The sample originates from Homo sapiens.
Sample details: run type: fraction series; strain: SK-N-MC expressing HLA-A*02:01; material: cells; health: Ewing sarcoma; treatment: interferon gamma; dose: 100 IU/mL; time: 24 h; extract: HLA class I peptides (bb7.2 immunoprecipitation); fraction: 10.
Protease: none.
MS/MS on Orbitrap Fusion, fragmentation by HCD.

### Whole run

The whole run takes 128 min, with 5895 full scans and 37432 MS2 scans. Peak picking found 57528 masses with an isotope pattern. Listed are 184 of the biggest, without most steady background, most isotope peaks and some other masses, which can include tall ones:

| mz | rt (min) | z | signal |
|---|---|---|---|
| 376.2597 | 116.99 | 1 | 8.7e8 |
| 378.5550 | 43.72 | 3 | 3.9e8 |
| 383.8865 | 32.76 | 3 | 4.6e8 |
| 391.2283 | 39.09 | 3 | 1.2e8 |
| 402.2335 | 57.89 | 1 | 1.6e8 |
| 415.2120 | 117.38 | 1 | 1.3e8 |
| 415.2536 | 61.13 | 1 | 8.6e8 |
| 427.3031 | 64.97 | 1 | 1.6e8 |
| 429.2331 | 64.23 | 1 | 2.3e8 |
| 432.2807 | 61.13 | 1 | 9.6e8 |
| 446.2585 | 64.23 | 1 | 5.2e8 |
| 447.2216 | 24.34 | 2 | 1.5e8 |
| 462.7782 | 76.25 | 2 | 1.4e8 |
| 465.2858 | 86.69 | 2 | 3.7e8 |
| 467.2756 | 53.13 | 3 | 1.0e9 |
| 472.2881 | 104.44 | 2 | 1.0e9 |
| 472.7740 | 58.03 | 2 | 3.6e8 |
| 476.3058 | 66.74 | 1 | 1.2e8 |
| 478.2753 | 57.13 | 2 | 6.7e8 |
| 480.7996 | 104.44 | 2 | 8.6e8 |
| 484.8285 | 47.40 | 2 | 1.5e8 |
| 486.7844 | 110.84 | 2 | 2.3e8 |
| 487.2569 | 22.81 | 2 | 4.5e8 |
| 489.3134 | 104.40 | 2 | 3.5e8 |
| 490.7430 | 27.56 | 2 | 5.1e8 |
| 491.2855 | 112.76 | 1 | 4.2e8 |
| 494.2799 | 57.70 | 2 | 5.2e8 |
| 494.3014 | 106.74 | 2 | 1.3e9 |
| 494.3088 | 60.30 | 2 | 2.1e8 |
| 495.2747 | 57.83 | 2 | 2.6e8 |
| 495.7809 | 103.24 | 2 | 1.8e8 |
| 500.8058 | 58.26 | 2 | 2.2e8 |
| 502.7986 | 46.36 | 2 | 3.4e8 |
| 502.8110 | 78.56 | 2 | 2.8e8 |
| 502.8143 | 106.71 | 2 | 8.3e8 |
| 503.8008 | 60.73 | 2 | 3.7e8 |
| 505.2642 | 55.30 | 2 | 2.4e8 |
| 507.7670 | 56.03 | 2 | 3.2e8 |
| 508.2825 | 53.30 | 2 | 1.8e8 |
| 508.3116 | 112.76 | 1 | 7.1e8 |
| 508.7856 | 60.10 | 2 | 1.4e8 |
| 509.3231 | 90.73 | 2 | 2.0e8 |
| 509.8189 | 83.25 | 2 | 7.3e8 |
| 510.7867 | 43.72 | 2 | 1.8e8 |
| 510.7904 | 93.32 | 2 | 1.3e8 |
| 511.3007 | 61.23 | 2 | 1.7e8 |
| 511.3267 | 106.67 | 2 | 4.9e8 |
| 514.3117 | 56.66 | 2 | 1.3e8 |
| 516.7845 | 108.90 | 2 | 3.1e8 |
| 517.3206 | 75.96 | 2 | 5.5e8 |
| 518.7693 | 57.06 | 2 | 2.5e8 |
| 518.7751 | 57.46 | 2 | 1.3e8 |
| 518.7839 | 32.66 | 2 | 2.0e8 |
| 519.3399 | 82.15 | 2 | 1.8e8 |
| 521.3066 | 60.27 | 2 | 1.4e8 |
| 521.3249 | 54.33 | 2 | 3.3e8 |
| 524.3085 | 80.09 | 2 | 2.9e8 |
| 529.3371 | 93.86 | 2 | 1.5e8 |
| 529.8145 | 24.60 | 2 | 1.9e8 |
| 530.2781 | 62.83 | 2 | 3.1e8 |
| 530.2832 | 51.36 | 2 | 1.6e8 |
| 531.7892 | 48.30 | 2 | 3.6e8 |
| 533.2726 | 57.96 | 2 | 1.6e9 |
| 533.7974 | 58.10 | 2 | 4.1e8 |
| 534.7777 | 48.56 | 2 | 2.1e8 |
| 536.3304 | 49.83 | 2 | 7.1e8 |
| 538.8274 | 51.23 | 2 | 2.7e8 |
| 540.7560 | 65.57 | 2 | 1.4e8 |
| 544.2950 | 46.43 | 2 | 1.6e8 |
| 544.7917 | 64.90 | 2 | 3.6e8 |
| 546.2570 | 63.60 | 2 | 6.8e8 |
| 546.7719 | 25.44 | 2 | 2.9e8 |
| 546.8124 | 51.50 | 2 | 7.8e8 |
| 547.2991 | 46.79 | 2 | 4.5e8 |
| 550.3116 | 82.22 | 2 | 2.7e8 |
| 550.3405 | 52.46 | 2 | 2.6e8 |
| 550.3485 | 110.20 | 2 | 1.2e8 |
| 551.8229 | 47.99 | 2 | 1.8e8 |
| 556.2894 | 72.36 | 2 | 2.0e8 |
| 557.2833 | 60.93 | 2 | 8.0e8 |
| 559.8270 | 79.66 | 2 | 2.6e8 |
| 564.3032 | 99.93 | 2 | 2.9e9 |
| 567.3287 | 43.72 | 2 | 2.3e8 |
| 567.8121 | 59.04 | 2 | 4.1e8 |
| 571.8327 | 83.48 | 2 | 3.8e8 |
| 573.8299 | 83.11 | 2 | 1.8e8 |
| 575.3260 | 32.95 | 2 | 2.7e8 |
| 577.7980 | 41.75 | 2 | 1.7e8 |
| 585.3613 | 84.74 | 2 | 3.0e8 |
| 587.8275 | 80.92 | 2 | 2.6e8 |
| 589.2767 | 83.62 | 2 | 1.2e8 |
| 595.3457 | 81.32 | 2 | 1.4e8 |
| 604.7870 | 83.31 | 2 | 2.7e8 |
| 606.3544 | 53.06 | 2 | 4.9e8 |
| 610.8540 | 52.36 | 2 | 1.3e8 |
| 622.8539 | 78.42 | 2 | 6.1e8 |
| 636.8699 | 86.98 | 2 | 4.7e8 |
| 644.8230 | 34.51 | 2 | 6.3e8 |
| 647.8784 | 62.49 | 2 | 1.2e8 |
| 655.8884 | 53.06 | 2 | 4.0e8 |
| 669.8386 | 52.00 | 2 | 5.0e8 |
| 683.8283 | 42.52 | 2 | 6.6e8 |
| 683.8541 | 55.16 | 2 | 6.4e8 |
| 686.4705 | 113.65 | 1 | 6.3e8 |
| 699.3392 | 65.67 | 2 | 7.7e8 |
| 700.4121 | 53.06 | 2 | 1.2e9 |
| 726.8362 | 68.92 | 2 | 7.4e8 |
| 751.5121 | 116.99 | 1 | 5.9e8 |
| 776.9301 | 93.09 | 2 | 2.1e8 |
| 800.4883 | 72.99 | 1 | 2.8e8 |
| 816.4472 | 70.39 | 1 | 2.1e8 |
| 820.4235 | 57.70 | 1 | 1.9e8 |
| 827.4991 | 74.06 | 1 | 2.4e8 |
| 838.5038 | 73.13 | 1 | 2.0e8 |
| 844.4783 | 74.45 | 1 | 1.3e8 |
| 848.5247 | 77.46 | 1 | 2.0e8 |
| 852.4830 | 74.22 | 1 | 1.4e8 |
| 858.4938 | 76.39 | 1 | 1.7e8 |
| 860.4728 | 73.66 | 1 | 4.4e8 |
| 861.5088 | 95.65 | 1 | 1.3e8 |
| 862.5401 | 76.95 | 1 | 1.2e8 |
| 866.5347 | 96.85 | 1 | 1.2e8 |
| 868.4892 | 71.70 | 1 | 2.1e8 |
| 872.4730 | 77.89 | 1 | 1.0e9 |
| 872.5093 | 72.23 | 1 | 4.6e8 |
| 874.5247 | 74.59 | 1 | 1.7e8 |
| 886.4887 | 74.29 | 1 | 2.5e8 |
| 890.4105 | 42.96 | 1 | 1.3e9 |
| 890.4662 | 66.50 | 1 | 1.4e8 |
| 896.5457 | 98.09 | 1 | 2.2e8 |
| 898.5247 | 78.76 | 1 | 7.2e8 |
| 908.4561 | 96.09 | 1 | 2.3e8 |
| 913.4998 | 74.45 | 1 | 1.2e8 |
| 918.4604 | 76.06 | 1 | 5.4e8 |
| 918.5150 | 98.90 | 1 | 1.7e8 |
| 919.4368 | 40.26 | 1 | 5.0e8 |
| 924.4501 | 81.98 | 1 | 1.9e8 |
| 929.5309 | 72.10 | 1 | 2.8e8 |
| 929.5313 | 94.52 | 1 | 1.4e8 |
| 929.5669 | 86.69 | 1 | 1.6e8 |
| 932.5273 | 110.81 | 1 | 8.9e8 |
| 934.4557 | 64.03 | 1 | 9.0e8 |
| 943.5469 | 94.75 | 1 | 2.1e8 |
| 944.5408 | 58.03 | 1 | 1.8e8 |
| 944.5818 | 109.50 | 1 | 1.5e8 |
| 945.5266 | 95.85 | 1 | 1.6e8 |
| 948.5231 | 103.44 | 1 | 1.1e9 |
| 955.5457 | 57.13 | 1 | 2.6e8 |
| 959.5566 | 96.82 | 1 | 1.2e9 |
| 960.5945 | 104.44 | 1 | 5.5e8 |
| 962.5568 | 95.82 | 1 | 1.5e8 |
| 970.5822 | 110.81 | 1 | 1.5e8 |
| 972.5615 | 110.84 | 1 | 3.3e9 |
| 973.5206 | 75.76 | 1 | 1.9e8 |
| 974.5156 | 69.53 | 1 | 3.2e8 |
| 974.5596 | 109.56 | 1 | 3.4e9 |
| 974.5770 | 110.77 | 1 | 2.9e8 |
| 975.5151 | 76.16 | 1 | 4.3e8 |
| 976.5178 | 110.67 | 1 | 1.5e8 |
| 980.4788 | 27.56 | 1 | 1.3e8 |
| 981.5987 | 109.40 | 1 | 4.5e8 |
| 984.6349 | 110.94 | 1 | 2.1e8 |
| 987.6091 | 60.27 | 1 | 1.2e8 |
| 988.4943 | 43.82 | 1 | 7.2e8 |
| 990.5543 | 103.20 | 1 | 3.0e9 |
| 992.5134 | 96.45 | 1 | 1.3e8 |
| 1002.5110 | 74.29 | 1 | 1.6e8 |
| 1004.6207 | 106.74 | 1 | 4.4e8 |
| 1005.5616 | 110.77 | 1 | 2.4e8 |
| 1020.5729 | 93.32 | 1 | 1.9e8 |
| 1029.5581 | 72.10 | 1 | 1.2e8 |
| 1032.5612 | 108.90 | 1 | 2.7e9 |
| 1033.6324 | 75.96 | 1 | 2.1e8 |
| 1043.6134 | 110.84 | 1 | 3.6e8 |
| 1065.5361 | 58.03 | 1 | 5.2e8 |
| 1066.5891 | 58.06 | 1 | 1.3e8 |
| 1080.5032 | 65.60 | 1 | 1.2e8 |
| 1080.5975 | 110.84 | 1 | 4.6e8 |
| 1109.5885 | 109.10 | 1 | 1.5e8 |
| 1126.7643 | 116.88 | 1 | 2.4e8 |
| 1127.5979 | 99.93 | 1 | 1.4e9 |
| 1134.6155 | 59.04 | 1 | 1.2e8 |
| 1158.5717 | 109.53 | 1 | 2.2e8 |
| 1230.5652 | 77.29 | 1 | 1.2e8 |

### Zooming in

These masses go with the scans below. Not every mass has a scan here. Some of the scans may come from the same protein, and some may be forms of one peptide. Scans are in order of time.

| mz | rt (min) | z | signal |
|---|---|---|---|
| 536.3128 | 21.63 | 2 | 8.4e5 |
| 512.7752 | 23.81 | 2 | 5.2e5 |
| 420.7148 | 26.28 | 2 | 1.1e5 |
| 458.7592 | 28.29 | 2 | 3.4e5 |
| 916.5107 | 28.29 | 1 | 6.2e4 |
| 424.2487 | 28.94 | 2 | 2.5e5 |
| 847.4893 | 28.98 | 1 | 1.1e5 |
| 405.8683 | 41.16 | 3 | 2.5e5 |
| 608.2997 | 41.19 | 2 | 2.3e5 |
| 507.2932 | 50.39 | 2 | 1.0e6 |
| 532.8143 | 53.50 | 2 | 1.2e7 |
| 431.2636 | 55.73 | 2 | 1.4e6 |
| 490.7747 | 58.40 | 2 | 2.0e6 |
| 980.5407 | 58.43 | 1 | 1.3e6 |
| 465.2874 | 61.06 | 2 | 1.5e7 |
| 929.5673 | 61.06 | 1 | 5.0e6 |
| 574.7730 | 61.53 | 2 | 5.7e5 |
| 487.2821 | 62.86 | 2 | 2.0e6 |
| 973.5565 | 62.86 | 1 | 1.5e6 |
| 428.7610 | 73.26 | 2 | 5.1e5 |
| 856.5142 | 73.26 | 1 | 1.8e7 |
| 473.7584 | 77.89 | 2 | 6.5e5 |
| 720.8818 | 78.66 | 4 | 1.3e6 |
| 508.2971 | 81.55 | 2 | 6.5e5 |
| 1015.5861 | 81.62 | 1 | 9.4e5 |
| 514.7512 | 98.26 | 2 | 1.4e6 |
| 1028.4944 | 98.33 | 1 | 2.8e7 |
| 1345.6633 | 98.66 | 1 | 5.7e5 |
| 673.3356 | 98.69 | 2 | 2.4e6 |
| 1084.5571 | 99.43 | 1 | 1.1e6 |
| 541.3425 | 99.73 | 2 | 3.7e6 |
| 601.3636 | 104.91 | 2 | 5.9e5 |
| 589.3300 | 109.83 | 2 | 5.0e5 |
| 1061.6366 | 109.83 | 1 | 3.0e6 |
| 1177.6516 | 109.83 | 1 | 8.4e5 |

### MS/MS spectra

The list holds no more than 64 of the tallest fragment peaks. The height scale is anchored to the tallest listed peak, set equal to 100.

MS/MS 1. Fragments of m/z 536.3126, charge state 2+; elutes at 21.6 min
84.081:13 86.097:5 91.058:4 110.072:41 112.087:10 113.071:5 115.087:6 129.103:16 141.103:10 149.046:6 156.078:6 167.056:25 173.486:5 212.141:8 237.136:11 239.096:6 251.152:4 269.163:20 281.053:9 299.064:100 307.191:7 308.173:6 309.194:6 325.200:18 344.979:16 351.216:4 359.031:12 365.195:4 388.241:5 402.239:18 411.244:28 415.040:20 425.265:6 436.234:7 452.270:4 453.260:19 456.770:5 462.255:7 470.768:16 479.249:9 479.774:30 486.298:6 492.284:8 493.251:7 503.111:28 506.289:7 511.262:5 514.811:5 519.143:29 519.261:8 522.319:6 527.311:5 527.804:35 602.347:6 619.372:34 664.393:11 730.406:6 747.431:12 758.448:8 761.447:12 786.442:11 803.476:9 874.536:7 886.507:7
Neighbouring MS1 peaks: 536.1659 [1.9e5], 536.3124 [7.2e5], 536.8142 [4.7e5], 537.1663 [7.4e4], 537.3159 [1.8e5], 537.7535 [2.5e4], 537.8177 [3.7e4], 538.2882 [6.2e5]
Fragment assignments: 86.10 (imm L/I), 110.07 (imm H), 112.09 (imm R-NH3), 141.10 (a2), 251.15 (y2-H2O), 269.16 (y2), 307.19 (b3-H2O), 308.17 (b3-NH3), 325.20 (b3), 351.22 (internal PPR), 402.24 (b7²⁺), 425.27 (y3), 436.23 (b4-NH3), 452.27 (y7²⁺), 453.26 (b4), 462.26 (b8-NH3²⁺), 470.77 (b8²⁺), 492.28 (y8-NH3²⁺), 522.32 (y4), 527.31 (parent-H2O²⁺), 527.80 (parent-NH3²⁺), 602.35 (y5-NH3), 619.37 (y5), 730.41 (y6-NH3), 747.43 (y6), 786.44 (b7-NH3), 803.48 (b7), 886.51 (y7-NH3)
Matches: {"APRQPPRHL": "99%"}

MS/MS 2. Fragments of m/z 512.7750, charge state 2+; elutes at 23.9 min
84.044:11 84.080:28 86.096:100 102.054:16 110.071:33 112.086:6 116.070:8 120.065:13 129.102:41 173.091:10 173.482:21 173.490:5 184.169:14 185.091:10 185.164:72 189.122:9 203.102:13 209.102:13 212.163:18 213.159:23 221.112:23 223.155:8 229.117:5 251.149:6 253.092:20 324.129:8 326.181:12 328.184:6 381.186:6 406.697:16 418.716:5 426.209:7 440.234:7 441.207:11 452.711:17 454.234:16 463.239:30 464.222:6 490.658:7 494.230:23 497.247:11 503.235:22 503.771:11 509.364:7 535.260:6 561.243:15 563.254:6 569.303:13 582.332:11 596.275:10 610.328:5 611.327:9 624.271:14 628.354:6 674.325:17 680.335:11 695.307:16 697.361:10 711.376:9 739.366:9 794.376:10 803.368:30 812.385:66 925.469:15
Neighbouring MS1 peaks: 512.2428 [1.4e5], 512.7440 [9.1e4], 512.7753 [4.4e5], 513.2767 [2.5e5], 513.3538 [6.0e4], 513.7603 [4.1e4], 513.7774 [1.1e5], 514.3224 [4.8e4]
Fragment assignments: 84.04 (imm Q-NH3), 84.08 (imm K-NH3), 86.10 (imm L/I), 110.07 (imm H), 185.16 (a2), 189.12 (y2), 209.10 (internal HA), 213.16 (b2), 229.12 (internal LD), 253.09 (internal DH), 324.13 (internal DHA), 326.18 (y3), 328.18 (b3), 381.19 (internal KDH), 406.70 (y7²⁺), 418.72 (b7²⁺), 441.21 (y4), 454.23 (b8²⁺), 463.24 (y8²⁺), 503.77 (parent-H2O²⁺), 569.30 (y5), 680.34 (y6-NH3), 697.36 (y6), 794.38 (y7-H2O), 812.39 (y7), 925.47 (y8)
Matches: {"VLDQKDHAV": "99%"}

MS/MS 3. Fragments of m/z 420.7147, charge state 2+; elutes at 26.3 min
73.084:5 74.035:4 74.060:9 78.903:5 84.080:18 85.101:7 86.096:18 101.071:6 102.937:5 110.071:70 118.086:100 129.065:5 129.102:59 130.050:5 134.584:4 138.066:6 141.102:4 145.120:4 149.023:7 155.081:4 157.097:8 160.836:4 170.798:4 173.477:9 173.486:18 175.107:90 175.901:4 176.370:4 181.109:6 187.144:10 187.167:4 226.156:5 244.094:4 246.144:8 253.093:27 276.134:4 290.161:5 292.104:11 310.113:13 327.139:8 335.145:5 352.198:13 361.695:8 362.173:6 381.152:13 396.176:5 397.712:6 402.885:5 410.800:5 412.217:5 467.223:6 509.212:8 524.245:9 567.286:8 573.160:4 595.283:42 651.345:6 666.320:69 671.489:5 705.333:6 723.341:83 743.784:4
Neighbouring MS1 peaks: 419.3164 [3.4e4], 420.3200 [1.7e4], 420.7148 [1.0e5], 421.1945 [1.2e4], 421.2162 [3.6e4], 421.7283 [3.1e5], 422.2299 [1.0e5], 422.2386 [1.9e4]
Fragment assignments: 74.06 (a1), 86.10 (imm L/I), 101.07 (internal GA-CO), 110.07 (imm H), 118.09 (y1), 129.07 (internal GA), 157.10 (y2-H2O), 175.11 (y2), 187.14 (a2), 244.09 (internal DGA), 246.14 (y3), 253.09 (internal HD), 310.11 (internal HDG), 352.20 (b3), 362.17 (b8²⁺), 381.15 (internal HDGA), 467.22 (b4), 524.25 (b5), 567.29 (a6), 595.28 (b6), 666.32 (b7), 705.33 (b8-H2O), 723.34 (b8)
Matches: {"TIHDGAAGV": "99%"}

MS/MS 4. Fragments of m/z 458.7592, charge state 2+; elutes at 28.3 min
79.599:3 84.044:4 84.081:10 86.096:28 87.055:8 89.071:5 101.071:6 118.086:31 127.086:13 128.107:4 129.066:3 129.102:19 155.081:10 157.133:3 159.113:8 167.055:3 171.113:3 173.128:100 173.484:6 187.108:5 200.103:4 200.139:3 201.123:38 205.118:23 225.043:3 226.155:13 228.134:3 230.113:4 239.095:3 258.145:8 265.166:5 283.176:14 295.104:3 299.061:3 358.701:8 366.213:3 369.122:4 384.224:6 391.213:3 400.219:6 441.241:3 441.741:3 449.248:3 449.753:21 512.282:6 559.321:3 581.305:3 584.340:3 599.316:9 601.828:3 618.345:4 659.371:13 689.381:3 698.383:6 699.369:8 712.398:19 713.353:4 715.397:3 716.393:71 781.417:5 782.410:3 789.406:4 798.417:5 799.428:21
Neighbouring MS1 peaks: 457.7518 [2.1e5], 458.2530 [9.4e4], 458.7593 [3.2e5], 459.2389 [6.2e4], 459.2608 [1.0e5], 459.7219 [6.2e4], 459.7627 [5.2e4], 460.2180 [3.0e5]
Fragment assignments: 84.04 (imm Q-NH3), 84.08 (imm K-NH3), 86.10 (imm L/I), 101.07 (imm Q), 118.09 (y1), 127.09 (internal GP-CO), 155.08 (internal GP), 171.11 (internal LG), 173.13 (a2), 187.11 (y2-H2O), 201.12 (b2), 205.12 (y2), 226.16 (internal PK), 230.11 (internal TQ), 258.15 (b3), 283.18 (internal GPK), 358.70 (y7²⁺), 384.22 (internal GPKT), 391.21 (b8-H2O²⁺), 400.22 (b8²⁺), 449.75 (parent-H2O²⁺), 584.34 (b6), 659.37 (y6), 698.38 (y7-H2O), 699.37 (y7-NH3), 712.40 (b7), 716.39 (y7), 781.42 (b8-H2O), 782.41 (b8-NH3), 799.43 (b8)
Matches: {"SLGPKTQSV": "99%"}

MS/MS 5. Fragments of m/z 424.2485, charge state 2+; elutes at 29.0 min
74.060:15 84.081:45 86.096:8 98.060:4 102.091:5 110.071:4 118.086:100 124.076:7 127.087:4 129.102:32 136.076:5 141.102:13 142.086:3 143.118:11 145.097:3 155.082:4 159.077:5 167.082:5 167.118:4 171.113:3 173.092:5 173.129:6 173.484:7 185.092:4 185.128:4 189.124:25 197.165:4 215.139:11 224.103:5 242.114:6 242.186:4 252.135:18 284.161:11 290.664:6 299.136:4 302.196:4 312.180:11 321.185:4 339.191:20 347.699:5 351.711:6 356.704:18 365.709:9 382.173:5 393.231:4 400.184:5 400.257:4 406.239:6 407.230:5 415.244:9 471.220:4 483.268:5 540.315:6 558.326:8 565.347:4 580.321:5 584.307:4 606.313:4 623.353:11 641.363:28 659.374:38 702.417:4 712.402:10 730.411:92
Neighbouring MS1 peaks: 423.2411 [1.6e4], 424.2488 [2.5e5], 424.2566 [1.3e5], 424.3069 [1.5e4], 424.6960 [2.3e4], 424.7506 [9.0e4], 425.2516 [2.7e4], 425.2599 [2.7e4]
Fragment assignments: 74.06 (imm T), 84.08 (imm K-NH3), 86.10 (imm L/I), 118.09 (y1), 145.10 (internal TA-CO), 155.08 (internal TA-H2O), 159.08 (internal GT), 171.11 (y2-H2O), 173.09 (internal TA), 189.12 (y2), 242.19 (b2), 321.19 (b7-H2O²⁺), 356.70 (b8-H2O²⁺), 365.71 (b8²⁺), 400.26 (b4), 415.24 (parent-H2O²⁺), 540.32 (b6-H2O), 558.33 (b6), 606.31 (y7), 641.36 (b7-H2O), 659.37 (b7), 702.42 (a8), 712.40 (b8-H2O), 730.41 (b8)
Matches: {"KLGTGTTAV": "99%"}

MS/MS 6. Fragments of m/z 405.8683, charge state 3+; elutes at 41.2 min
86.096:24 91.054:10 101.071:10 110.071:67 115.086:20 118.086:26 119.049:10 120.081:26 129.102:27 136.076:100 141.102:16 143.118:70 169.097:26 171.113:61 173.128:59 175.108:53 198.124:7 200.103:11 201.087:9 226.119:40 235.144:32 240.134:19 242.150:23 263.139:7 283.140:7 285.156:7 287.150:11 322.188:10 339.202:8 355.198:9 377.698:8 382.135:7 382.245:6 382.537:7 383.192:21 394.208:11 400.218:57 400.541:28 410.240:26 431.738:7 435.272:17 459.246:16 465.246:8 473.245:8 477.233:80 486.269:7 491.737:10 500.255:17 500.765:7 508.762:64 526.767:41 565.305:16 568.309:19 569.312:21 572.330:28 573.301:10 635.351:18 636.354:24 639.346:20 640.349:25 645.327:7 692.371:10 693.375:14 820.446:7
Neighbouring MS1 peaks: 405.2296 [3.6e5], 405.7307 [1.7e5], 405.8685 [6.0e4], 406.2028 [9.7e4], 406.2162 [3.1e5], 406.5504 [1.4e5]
Fragment assignments: 86.10 (imm L/I), 110.07 (imm H), 120.08 (imm F), 136.08 (imm Y), 235.14 (a2), 263.14 (b2), 355.20 (y5²⁺), 382.14 (internal DEH), 435.27 (y3), 477.23 (y7²⁺), 526.77 (y8²⁺), 572.33 (y4)
Matches: {"YVDEHHFRL": "99%"}

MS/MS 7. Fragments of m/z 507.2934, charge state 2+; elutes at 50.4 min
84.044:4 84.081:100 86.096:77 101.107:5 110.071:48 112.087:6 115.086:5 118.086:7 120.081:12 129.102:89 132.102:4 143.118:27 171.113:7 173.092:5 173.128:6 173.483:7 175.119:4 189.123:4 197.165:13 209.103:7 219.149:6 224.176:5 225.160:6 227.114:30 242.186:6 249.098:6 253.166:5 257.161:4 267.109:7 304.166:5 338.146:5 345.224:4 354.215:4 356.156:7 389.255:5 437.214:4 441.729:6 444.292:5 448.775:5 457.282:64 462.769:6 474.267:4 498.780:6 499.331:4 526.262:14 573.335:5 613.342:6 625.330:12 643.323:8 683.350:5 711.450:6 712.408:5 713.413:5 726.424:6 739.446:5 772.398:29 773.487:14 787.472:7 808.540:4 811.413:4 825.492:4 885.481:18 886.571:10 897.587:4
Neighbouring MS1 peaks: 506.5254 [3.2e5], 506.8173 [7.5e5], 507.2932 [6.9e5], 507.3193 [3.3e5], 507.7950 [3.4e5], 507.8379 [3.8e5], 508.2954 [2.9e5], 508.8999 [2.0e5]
Fragment assignments: 84.04 (imm E-H2O), 84.08 (imm K-NH3), 86.10 (imm L/I), 101.11 (a1), 110.07 (imm H), 120.08 (imm F), 209.10 (y2-H2O), 224.18 (b2-H2O), 225.16 (b2-NH3), 227.11 (y2), 242.19 (b2), 304.17 (y6-H2O²⁺), 338.15 (y3-H2O), 356.16 (y3), 389.26 (b3), 437.21 (internal GLEH), 462.77 (b8²⁺), 498.78 (parent-NH3²⁺), 526.26 (y5), 625.33 (y6), 772.40 (y7), 787.47 (b7), 885.48 (y8)
Matches: {"KLFVGLEHA": "99%"}
Apparently also in the isolation window: KITRLITAV (2+, m/z 507.84): 118.09 (y1), 189.12 (y2), 499.33 (b4), 773.49 (y7), 886.57 (y8), 897.59 (b8)

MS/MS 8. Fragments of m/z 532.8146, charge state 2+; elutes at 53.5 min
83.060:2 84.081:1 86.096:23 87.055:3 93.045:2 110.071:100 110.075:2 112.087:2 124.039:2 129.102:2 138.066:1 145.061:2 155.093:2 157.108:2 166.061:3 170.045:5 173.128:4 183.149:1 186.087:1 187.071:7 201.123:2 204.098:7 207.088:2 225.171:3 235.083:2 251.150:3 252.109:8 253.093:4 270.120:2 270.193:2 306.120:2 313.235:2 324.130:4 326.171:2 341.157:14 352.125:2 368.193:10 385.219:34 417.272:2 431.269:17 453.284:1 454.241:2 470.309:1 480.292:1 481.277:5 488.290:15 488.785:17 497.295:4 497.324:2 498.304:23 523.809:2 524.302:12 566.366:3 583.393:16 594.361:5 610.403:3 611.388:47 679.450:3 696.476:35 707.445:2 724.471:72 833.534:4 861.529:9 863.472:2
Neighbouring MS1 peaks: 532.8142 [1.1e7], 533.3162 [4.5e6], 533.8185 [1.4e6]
Fragment assignments: 86.10 (imm L/I), 87.06 (imm N), 110.07 (imm H), 112.09 (imm R-NH3), 186.09 (y2-H2O), 187.07 (y2-NH3), 204.10 (y2), 251.15 (internal IH), 252.11 (internal HN), 270.19 (b2), 324.13 (y3-NH3), 341.16 (y3), 368.19 (b3-NH3), 385.22 (b3), 431.27 (b7²⁺), 454.24 (y4), 470.31 (a4), 480.29 (b4-H2O), 481.28 (b4-NH3), 488.29 (b8²⁺), 498.30 (b4), 523.81 (parent-H2O²⁺), 524.30 (parent-NH3²⁺), 583.39 (a5), 594.36 (b5-NH3), 611.39 (b5), 696.48 (a6), 707.45 (b6-NH3), 724.47 (b6), 833.53 (a7), 861.53 (b7)
Matches: {"RLDILIHNA": "99%"}

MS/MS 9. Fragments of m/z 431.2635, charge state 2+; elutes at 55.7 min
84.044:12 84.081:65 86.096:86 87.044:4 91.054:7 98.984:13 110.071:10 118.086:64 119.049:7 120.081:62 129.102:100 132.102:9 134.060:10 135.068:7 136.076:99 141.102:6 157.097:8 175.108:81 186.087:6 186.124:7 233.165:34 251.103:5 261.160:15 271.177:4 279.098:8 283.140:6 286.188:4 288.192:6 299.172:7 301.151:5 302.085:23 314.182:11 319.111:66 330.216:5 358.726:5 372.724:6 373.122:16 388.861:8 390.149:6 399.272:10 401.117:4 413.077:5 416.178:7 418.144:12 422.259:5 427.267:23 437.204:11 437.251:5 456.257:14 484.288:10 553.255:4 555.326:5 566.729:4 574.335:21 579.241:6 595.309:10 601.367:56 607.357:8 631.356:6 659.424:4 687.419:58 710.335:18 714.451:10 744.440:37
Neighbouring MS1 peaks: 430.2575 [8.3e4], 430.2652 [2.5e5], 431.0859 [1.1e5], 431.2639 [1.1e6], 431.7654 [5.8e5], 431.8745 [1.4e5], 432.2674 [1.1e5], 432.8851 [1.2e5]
Fragment assignments: 84.08 (imm K-NH3), 86.10 (imm L/I), 118.09 (y1), 120.08 (imm F), 157.10 (y2-H2O), 175.11 (y2), 186.09 (internal GGA), 186.12 (internal KG), 233.17 (a2), 261.16 (b2), 288.19 (y3), 299.17 (internal GGAL), 314.18 (internal KGGA), 372.72 (b8²⁺), 422.26 (parent-H2O²⁺), 574.34 (b6), 601.37 (y7), 659.42 (a7), 687.42 (b7), 714.45 (y8), 744.44 (b8)
Matches: {"FLKGGALGV": "99%"}

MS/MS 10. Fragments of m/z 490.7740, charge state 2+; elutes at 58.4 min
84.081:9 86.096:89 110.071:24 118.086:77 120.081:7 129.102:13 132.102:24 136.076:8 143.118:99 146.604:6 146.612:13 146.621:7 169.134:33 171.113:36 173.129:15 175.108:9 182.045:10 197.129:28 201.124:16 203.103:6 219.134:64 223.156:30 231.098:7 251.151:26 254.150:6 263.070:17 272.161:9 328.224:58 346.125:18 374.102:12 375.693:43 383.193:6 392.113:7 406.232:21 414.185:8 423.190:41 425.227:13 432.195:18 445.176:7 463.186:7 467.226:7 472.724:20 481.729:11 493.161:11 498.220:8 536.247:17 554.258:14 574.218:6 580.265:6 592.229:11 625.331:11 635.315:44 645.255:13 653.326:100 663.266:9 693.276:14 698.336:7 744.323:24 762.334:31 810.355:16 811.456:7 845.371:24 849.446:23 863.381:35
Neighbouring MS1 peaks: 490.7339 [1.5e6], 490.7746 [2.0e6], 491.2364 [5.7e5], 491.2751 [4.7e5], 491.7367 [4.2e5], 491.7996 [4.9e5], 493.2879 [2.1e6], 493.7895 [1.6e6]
Fragment assignments: 86.10 (imm L/I), 110.07 (imm H), 132.10 (y1), 223.16 (a2), 251.15 (b2), 328.22 (y3), 375.69 (b7²⁺), 425.23 (b8²⁺), 467.23 (b4), 536.25 (b5-H2O), 554.26 (b5), 625.33 (a6), 635.32 (b6-H2O), 653.33 (b6), 849.45 (b8)
Matches: {"HISESVPVL": "99%"}
Apparently also in the isolation window: GLTEDM[+15.9949]VTV (2+, m/z 490.73): 118.09 (y1), 171.11 (b2), 219.13 (y2), 272.16 (b3), 580.27 (y5), 663.27 (b6), 762.33 (b7), 810.36 (y7), 863.38 (b8)

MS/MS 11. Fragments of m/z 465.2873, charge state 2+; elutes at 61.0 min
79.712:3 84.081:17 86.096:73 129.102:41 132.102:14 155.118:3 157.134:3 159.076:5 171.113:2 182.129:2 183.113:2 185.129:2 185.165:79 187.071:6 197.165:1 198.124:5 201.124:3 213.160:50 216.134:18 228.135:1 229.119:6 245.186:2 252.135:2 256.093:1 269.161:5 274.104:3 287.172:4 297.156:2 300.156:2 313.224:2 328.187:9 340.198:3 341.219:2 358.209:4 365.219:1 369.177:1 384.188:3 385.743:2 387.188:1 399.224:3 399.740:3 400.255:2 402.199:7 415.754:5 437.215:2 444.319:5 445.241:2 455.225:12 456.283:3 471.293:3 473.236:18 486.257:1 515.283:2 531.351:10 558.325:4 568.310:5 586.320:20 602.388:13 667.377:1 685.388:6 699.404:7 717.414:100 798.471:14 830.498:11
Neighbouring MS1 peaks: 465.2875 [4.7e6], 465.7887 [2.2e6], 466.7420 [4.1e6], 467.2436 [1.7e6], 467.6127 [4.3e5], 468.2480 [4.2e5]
Fragment assignments: 84.08 (imm K-NH3), 86.10 (imm L/I), 132.10 (y1), 157.13 (internal AL-CO), 159.08 (internal AS), 185.13 (internal AL), 185.17 (a2), 187.07 (internal DA), 198.12 (internal SK-H2O), 201.12 (internal LD-CO), 213.16 (b2), 216.13 (internal SK), 229.12 (internal LD), 245.19 (y2), 256.09 (internal DAS-H2O), 269.16 (internal ASK-H2O), 274.10 (internal DAS), 287.17 (internal ASK), 300.16 (internal LDA), 313.22 (internal KAL), 328.19 (b3), 358.21 (internal ASKA), 387.19 (internal LDAS), 399.22 (b4), 399.74 (b8²⁺), 400.26 (internal SKAL), 402.20 (internal DASK), 415.75 (y8²⁺), 444.32 (y4), 456.28 (parent-H2O²⁺), 486.26 (b5), 531.35 (y5), 602.39 (y6), 667.38 (b7-H2O), 685.39 (b7), 699.40 (y7-H2O), 717.41 (y7), 798.47 (b8), 830.50 (y8)
Matches: {"VLDASKALL": "99%"}

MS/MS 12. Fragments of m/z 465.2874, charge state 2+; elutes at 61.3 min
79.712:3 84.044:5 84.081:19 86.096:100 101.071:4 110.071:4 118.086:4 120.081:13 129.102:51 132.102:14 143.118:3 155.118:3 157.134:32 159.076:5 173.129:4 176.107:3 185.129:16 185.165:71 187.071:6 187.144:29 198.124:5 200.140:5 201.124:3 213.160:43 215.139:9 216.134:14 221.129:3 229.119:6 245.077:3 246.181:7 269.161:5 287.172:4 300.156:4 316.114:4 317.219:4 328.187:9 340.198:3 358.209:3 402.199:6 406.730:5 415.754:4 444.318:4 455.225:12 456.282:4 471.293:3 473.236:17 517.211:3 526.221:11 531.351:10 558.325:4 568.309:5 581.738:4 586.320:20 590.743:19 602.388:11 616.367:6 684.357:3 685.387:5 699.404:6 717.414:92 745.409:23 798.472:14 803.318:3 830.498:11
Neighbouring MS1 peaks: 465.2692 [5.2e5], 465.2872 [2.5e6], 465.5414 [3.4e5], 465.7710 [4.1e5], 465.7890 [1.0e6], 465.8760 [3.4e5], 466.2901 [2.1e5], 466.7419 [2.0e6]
The same precursor as scan 11 and at about the same time. Shared peaks include that scan's b8, y1, y4, y5, y6, y7, y8 and y8²⁺.
Fragment assignments: 84.08 (imm K-NH3), 86.10 (imm L/I), 132.10 (y1), 159.08 (internal AS), 185.17 (a2), 187.07 (internal DA), 198.12 (internal SK-H2O), 200.14 (internal KA), 201.12 (internal LD-CO), 213.16 (b2), 216.13 (internal SK), 229.12 (internal LD), 269.16 (internal ASK-H2O), 287.17 (internal ASK), 300.16 (internal LDA), 328.19 (b3), 358.21 (internal ASKA), 402.20 (internal DASK), 415.75 (y8²⁺), 444.32 (y4), 456.28 (parent-H2O²⁺), 531.35 (y5), 602.39 (y6), 685.39 (b7), 699.40 (y7-H2O), 717.41 (y7), 798.47 (b8), 830.50 (y8)
Matches: {"VLDASKALL": "95%", "VLDGTKALL": "5%"}
More than one peptide fits the precursor and some of the fragments.
Apparently also in the isolation window: ALEDALAKV (2+, m/z 465.27): 118.09 (y1), 185.13 (b2), 246.18 (y2), 317.22 (y3), 616.37 (y6), 684.36 (b7), 745.41 (y7)

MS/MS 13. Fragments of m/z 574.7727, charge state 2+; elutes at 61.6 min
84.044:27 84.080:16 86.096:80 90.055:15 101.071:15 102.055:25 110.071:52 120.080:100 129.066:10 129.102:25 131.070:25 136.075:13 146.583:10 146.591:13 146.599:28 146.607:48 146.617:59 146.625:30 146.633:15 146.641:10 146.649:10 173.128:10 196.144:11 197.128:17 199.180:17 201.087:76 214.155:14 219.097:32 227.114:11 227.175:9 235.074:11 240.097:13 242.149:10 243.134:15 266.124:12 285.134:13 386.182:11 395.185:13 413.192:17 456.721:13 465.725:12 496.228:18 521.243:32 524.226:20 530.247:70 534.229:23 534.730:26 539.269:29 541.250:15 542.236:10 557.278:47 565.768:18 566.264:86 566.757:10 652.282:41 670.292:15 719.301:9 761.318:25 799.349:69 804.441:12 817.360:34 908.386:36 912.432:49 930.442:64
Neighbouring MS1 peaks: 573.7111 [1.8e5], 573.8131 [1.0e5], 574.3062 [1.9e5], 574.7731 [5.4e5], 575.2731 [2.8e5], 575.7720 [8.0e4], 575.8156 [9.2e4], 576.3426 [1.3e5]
Fragment assignments: 84.04 (imm E-H2O), 86.10 (imm L/I), 90.06 (y1), 101.07 (imm Q), 102.06 (a1), 110.07 (imm H), 120.08 (imm F), 201.09 (y2-H2O), 219.10 (y2), 240.10 (b2-H2O), 243.13 (internal LE), 266.12 (internal HQ), 285.13 (internal FH), 413.19 (internal QFH), 456.72 (b7-H2O²⁺), 465.73 (b7²⁺), 521.24 (b8-H2O²⁺), 524.23 (b4-H2O), 530.25 (b8²⁺), 541.25 (internal QFHQ), 542.24 (b4), 565.77 (parent-H2O²⁺), 652.28 (b5-H2O), 670.29 (b5), 799.35 (b6-H2O), 817.36 (b6), 912.43 (b7-H2O), 930.44 (b7)
Matches: {"EQFHQFLEA": "99%"}

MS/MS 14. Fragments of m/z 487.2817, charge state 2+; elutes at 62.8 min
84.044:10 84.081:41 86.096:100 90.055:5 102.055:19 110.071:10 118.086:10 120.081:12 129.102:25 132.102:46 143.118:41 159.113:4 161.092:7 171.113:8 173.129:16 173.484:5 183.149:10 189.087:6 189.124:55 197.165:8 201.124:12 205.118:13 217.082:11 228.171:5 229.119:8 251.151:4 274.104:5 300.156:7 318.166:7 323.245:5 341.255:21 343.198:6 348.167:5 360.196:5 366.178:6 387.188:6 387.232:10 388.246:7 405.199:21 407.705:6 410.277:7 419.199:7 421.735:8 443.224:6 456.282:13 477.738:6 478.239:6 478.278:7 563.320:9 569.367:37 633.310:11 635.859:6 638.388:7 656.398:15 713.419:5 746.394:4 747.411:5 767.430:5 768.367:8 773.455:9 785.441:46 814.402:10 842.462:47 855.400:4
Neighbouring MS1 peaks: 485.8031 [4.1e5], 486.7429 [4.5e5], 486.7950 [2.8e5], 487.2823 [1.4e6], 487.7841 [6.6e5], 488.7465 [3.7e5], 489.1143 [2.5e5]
Fragment assignments: 84.04 (imm E-H2O), 84.08 (imm K-NH3), 86.10 (imm L/I), 102.06 (imm E), 132.10 (y1), 171.11 (y2-H2O), 173.13 (internal LS-CO), 189.09 (internal SE-CO), 189.12 (y2), 201.12 (internal LS), 217.08 (internal SE), 228.17 (b2), 229.12 (internal ID), 274.10 (internal SEG), 300.16 (y3-H2O), 318.17 (y3), 323.25 (b3-H2O), 341.26 (b3), 387.19 (y4-H2O), 405.20 (y4), 421.74 (b8²⁺), 456.28 (b4), 478.28 (parent-H2O²⁺), 569.37 (b5), 633.31 (y6), 638.39 (b6-H2O), 656.40 (b6), 746.39 (y7), 767.43 (b7-H2O), 785.44 (b7), 842.46 (b8)
Matches: {"KVIDLSEGI": "99%"}

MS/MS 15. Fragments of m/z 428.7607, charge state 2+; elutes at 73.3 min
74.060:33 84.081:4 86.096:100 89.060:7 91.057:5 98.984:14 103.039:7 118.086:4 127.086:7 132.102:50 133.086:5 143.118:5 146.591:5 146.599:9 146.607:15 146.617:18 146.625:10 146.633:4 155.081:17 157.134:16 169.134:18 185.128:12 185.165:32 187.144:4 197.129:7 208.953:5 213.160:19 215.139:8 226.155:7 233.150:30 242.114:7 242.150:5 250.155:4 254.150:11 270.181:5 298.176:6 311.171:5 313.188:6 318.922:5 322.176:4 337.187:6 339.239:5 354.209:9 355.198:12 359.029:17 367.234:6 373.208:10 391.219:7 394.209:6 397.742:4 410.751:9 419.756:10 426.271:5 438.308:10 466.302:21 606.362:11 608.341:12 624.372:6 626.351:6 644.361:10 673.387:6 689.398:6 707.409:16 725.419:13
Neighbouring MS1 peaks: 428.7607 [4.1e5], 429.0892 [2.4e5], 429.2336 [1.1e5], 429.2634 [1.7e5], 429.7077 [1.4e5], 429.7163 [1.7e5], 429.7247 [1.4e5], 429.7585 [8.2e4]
Fragment assignments: 74.06 (imm T), 86.10 (imm L/I), 127.09 (internal GP-CO), 132.10 (y1), 155.08 (internal GP), 169.13 (internal PV-CO), 185.17 (a2), 197.13 (internal PV), 213.16 (b2), 215.14 (y2-H2O), 233.15 (y2), 254.15 (internal GPV), 270.18 (b3), 311.17 (internal GPVG), 339.24 (a4), 355.20 (internal PVGT), 367.23 (b4), 373.21 (y4-H2O), 391.22 (y4), 419.76 (parent-H2O²⁺), 438.31 (a5), 466.30 (b5), 606.36 (b7-H2O), 624.37 (b7), 626.35 (y7-H2O), 644.36 (y7), 707.41 (b8-H2O), 725.42 (b8)
Matches: {"VLGPVGTTL": "99%"}

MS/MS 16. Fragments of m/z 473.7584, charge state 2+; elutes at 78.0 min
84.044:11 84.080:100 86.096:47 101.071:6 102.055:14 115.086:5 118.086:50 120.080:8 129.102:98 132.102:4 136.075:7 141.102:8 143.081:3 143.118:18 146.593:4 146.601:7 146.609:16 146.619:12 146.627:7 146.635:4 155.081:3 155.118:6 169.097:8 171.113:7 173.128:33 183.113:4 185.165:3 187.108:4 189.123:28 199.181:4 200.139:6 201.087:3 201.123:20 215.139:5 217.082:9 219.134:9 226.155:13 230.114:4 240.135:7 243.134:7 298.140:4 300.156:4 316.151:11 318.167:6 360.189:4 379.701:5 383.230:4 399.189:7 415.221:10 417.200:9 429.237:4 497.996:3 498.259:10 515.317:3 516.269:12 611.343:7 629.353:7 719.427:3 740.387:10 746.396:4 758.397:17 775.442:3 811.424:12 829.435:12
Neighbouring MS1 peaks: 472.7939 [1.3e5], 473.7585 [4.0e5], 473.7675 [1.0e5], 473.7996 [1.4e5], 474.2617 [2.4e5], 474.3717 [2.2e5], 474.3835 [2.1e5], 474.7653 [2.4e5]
Fragment assignments: 84.04 (imm E-H2O), 86.10 (imm L/I), 102.06 (imm E), 118.09 (y1), 171.11 (y2-H2O), 173.13 (a2), 183.11 (b2-H2O), 189.12 (y2), 201.12 (b2), 298.14 (internal VTD-H2O), 300.16 (y3-H2O), 316.15 (internal VTD), 318.17 (y3), 399.19 (b4-H2O), 415.22 (internal VTDV), 417.20 (b4), 429.24 (internal TDVI), 498.26 (b5-H2O), 516.27 (b5), 611.34 (b6-H2O), 629.35 (b6), 740.39 (b7-H2O), 746.40 (y7), 758.40 (b7), 811.42 (b8-H2O), 829.44 (b8)
Matches: {"TVTDVIEAV": "95%"}

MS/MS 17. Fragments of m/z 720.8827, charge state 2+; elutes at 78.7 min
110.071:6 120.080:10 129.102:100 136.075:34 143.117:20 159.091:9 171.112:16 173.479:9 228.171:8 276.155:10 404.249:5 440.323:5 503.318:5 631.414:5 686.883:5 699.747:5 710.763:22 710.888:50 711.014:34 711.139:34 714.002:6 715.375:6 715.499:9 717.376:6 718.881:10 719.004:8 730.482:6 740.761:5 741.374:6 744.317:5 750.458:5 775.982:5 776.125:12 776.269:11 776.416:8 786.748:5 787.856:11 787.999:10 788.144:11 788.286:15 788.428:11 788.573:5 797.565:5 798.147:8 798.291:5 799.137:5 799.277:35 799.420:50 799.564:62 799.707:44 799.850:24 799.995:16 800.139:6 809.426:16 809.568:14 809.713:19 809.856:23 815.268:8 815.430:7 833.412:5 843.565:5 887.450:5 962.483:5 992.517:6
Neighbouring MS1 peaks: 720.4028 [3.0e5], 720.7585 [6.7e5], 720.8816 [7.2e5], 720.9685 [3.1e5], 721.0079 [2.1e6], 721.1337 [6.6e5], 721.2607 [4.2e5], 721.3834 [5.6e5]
Fragment assignments: -
Matches: unidentified

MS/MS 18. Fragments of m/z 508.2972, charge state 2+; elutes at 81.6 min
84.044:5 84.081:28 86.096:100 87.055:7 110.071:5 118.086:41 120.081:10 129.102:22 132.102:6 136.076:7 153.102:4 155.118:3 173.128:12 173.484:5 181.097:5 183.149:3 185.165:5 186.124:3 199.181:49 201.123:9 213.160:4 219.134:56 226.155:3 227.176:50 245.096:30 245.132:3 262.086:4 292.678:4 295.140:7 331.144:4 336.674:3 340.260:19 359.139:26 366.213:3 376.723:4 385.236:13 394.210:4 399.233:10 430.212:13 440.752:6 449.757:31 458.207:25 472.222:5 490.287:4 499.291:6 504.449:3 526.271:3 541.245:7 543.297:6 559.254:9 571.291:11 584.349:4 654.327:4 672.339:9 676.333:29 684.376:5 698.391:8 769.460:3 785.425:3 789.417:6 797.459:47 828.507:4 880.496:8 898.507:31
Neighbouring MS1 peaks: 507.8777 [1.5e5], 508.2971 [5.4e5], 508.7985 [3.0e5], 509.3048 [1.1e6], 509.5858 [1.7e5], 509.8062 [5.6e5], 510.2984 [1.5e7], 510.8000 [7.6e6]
Fragment assignments: 86.10 (imm L/I), 87.06 (imm N), 118.09 (y1), 199.18 (a2), 201.12 (y2-H2O), 219.13 (y2), 227.18 (b2), 245.10 (internal PM[+15.9949]), 262.09 (internal M[+15.9949]N), 340.26 (b3), 359.14 (internal PM[+15.9949]N), 458.21 (internal PM[+15.9949]NV), 472.22 (internal LPM[+15.9949]N), 499.29 (parent-H2O²⁺), 559.25 (internal PM[+15.9949]NVT), 584.35 (b5), 676.33 (y6), 698.39 (b6), 769.46 (a7), 789.42 (y7), 797.46 (b7), 880.50 (b8-H2O), 898.51 (b8)
Matches: {"IILPM[+15.9949]NVTV": "99%"}

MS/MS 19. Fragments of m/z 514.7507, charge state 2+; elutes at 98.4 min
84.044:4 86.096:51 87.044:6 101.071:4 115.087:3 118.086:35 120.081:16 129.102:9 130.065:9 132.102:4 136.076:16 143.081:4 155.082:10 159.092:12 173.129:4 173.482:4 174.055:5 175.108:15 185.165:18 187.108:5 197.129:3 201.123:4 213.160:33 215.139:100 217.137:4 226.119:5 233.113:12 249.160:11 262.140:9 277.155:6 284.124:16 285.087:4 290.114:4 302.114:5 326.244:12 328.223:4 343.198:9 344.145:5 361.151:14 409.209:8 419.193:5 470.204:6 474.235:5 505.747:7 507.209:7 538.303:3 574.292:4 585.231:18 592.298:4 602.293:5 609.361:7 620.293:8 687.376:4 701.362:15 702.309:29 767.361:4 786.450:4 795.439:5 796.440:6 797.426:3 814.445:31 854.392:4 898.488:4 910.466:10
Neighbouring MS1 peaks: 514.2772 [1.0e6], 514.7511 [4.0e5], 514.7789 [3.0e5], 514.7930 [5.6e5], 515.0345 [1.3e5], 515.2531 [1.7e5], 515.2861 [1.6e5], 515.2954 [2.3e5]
Fragment assignments: 86.10 (imm L/I), 118.09 (y1), 120.08 (imm F), 136.08 (imm Y), 175.11 (y2), 249.16 (a2), 262.14 (y3), 277.16 (b2), 344.15 (internal IDD), 409.21 (y4), 505.75 (parent-H2O²⁺), 507.21 (b4), 592.30 (a5), 620.29 (b5), 767.36 (b6), 854.39 (b7)
Matches: {"YIDDIFSGV": "99%"}
Apparently also in the isolation window: VLLPGEWDV (2+, m/z 514.28): 213.16 (b2), 233.11 (y2), 326.24 (b3), 419.19 (y3), 609.36 (b6), 702.31 (y6), 795.44 (b7), 910.47 (b8)

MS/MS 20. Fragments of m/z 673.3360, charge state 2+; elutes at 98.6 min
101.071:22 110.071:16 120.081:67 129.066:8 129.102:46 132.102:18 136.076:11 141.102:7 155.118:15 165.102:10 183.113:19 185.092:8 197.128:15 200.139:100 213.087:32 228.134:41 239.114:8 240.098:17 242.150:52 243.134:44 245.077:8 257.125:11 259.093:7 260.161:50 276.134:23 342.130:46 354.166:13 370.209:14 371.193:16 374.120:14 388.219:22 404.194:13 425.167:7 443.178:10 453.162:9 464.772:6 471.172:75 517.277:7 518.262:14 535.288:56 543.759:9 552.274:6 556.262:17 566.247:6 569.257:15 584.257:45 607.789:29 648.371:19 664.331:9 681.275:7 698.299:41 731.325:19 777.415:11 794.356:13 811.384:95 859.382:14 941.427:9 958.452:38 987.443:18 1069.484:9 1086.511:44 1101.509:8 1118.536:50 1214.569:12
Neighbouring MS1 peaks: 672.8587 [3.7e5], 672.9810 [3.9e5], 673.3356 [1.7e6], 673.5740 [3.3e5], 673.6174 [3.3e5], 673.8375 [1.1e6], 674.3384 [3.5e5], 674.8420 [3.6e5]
Fragment assignments: 101.07 (imm Q), 120.08 (imm F), 132.10 (y1), 185.09 (internal PD-CO), 200.14 (a2), 213.09 (internal PD), 228.13 (b2), 242.15 (y2-H2O), 243.13 (y2-NH3), 245.08 (internal DE), 257.13 (internal QQ), 259.09 (internal EE), 260.16 (y2), 276.13 (internal FQ), 342.13 (internal PDE), 370.21 (y3-H2O), 371.19 (y3-NH3), 374.12 (internal DEE), 388.22 (y3), 404.19 (internal FQQ), 471.17 (internal PDEE), 517.28 (y4-H2O), 518.26 (y4-NH3), 535.29 (y4), 569.26 (b5), 584.26 (internal PDEEI), 648.37 (y5), 664.33 (parent-H2O²⁺), 681.28 (b6-NH3), 698.30 (b6), 731.33 (internal PDEEIF), 777.42 (y6), 794.36 (b7-NH3), 811.38 (b7), 941.43 (b8-NH3), 958.45 (b8), 1069.48 (b9-NH3), 1086.51 (b9), 1101.51 (y9-NH3), 1118.54 (y9), 1214.57 (b10)
Matches: {"NLPDEEIFQQL": "99%"}

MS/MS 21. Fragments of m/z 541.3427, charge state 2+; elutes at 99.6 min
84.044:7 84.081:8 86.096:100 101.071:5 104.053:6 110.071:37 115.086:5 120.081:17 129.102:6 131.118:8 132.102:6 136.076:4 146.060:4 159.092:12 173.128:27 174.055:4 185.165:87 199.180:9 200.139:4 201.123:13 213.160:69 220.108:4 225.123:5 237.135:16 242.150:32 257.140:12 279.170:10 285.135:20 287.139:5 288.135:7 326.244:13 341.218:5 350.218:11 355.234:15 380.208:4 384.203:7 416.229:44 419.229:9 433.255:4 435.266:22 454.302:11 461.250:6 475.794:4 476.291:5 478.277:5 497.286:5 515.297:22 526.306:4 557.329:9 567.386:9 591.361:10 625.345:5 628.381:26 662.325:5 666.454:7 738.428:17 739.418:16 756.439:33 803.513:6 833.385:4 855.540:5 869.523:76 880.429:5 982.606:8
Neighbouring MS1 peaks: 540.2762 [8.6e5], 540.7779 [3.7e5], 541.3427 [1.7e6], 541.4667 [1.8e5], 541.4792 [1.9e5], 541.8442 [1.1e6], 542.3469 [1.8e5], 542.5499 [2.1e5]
Fragment assignments: 84.04 (imm Q-NH3), 86.10 (imm L/I), 101.07 (imm Q), 110.07 (imm H), 120.08 (imm F), 132.10 (y1), 185.17 (a2), 213.16 (b2), 237.14 (internal VH), 242.15 (internal LQ), 257.14 (internal HF-CO), 279.17 (y2), 285.14 (internal HF), 326.24 (b3), 341.22 (internal QIV), 350.22 (internal IVH), 355.23 (internal LLQ), 384.20 (internal VHF), 416.23 (y3), 435.27 (y7²⁺), 454.30 (b4), 475.79 (b8²⁺), 476.29 (b8²⁺+i), 478.28 (internal QIVH), 497.29 (y4-H2O), 515.30 (y4), 567.39 (b5), 628.38 (y5), 666.45 (b6), 739.42 (y6-NH3), 756.44 (y6), 803.51 (b7), 869.52 (y7), 982.61 (y8)
Matches: {"VLLQIVHFL": "99%"}

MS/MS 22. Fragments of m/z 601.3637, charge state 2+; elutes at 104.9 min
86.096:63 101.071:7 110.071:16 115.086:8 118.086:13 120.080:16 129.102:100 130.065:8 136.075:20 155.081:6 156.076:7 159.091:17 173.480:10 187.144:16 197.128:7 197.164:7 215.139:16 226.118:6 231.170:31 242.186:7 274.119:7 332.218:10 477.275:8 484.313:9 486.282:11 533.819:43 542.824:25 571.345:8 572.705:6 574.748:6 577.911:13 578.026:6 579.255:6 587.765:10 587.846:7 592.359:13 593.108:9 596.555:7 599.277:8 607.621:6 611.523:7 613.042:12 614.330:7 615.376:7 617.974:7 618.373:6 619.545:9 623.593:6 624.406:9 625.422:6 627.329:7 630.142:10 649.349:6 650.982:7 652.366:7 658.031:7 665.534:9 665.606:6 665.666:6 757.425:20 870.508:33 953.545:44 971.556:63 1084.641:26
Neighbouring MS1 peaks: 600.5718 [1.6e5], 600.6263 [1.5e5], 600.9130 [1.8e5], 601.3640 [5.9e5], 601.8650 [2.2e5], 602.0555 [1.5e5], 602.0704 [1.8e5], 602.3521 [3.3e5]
Fragment assignments: 86.10 (imm L/I), 118.09 (y1), 159.09 (imm W), 187.14 (internal LT-CO), 197.13 (internal LT-H2O), 215.14 (internal LT), 231.17 (y2), 242.19 (b2), 274.12 (internal SW), 332.22 (y3), 477.28 (b8-H2O²⁺), 484.31 (b4), 486.28 (b8²⁺), 533.82 (b9-H2O²⁺), 542.82 (b9²⁺), 571.35 (b5), 592.36 (parent-H2O²⁺), 757.43 (b6), 870.51 (b7), 953.55 (b8-H2O), 971.56 (b8), 1084.64 (b9)
Matches: {"KLLESWLTLV": "99%"}

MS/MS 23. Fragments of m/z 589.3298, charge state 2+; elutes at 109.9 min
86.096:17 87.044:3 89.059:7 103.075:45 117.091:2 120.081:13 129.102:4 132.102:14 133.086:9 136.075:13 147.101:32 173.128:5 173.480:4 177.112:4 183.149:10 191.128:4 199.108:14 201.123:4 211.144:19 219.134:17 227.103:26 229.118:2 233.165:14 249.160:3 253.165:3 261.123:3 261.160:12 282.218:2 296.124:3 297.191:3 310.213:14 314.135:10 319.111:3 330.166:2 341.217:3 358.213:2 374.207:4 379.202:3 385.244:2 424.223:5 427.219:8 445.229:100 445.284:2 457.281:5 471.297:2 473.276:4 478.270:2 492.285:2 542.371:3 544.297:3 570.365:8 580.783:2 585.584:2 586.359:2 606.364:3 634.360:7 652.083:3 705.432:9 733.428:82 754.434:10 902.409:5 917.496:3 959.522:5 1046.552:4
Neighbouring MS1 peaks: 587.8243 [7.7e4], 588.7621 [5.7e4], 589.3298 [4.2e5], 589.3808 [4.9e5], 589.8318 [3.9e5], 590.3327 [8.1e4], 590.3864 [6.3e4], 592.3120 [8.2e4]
Fragment assignments: 86.10 (imm L/I), 120.08 (imm F), 132.10 (y1), 136.08 (imm Y), 183.15 (internal PL-CO), 199.11 (internal PE-CO), 201.12 (y2-H2O), 211.14 (internal PL), 219.13 (y2), 227.10 (internal PE), 233.17 (a2), 261.12 (internal YP), 261.16 (b2), 296.12 (internal PES-H2O), 310.21 (internal PLV), 314.14 (internal PES), 330.17 (y3-H2O), 374.21 (internal LYP), 424.22 (b3), 427.22 (y4-H2O), 445.23 (y4), 473.28 (internal YPLV), 544.30 (y5), 606.36 (a5), 634.36 (b5), 705.43 (a6), 733.43 (b6), 754.43 (y7), 917.50 (y8), 959.52 (b8), 1046.55 (b9)
Matches: {"FLYPLVPESL": "99%"}

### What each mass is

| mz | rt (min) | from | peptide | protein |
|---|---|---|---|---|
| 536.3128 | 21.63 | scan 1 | APRQPPRHL | NYNRIN |
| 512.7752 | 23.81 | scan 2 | VLDQKDHAV | DNAJA1 |
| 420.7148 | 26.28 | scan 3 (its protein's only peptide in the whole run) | TIHDGAAGV | HNRNPF (rests on one peptide) |
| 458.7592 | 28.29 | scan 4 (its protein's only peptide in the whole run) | SLGPKTQSV | CD2AP (rests on one peptide) |
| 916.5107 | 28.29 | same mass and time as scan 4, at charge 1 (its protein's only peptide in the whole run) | SLGPKTQSV | CD2AP (rests on one peptide) |
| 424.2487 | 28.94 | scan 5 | KLGTGTTAV | ASH1L |
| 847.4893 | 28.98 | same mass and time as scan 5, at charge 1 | KLGTGTTAV | ASH1L |
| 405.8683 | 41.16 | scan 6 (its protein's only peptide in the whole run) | YVDEHHFRL | PUS10 (rests on one peptide) |
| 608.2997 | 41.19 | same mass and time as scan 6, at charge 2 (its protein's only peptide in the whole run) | YVDEHHFRL | PUS10 (rests on one peptide) |
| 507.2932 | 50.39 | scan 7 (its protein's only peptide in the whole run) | KLFVGLEHA | KHDC4 (rests on one peptide) |
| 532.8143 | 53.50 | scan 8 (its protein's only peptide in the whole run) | RLDILIHNA | DHRS13 (rests on one peptide) |
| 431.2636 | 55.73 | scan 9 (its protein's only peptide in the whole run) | FLKGGALGV | OSGIN2 (rests on one peptide) |
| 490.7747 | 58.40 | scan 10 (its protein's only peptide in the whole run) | HISESVPVL | POLL (rests on one peptide) |
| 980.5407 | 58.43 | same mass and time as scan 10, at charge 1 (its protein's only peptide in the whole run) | HISESVPVL | POLL (rests on one peptide) |
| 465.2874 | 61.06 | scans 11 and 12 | VLDASKALL | STAT2 |
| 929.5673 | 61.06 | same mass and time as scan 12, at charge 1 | VLDASKALL | STAT2 |
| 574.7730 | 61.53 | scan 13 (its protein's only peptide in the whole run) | EQFHQFLEA | DUS3L (rests on one peptide) |
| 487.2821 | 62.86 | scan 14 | KVIDLSEGI | PAPPA |
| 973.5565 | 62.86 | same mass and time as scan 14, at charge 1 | KVIDLSEGI | PAPPA |
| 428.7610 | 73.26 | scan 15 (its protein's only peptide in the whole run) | VLGPVGTTL | TBCCD1 (rests on one peptide) |
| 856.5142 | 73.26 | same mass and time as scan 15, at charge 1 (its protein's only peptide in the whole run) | VLGPVGTTL | TBCCD1 (rests on one peptide) |
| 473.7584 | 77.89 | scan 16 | TVTDVIEAV | ASH1L |
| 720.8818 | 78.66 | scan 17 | not assigned | - |
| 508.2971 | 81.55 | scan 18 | IILPM[+15.9949]NVTV | PAPPA |
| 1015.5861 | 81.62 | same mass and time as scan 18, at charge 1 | IILPM[+15.9949]NVTV | PAPPA |
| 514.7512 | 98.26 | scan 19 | YIDDIFSGV | TEX9 |
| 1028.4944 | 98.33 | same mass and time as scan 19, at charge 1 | YIDDIFSGV | TEX9 |
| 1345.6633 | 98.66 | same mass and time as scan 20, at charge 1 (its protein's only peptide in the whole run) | NLPDEEIFQQL | COMMD8 (rests on one peptide) |
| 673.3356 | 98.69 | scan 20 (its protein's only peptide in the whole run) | NLPDEEIFQQL | COMMD8 (rests on one peptide) |
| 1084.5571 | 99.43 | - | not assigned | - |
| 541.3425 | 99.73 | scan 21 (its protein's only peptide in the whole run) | VLLQIVHFL | MRPS30 (rests on one peptide) |
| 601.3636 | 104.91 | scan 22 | KLLESWLTLV | XPO4 |
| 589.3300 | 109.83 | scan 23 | FLYPLVPESL | PAPPA |
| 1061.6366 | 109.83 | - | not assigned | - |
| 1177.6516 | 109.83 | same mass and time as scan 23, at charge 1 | FLYPLVPESL | PAPPA |

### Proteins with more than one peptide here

- Scans 5 and 16: 2 peptides of Histone-lysine N-methyltransferase ASH1L (ASH1L, Q9NR48). These scans cover residues 307-315 and 1892-1900 of its 2969 residues.
- Scans 14, 18 and 23: 3 peptides of Pappalysin-1 (PAPPA, Q13219). These scans cover residues 787-796, 1054-1062 and 1514-1522 of its 1627 residues.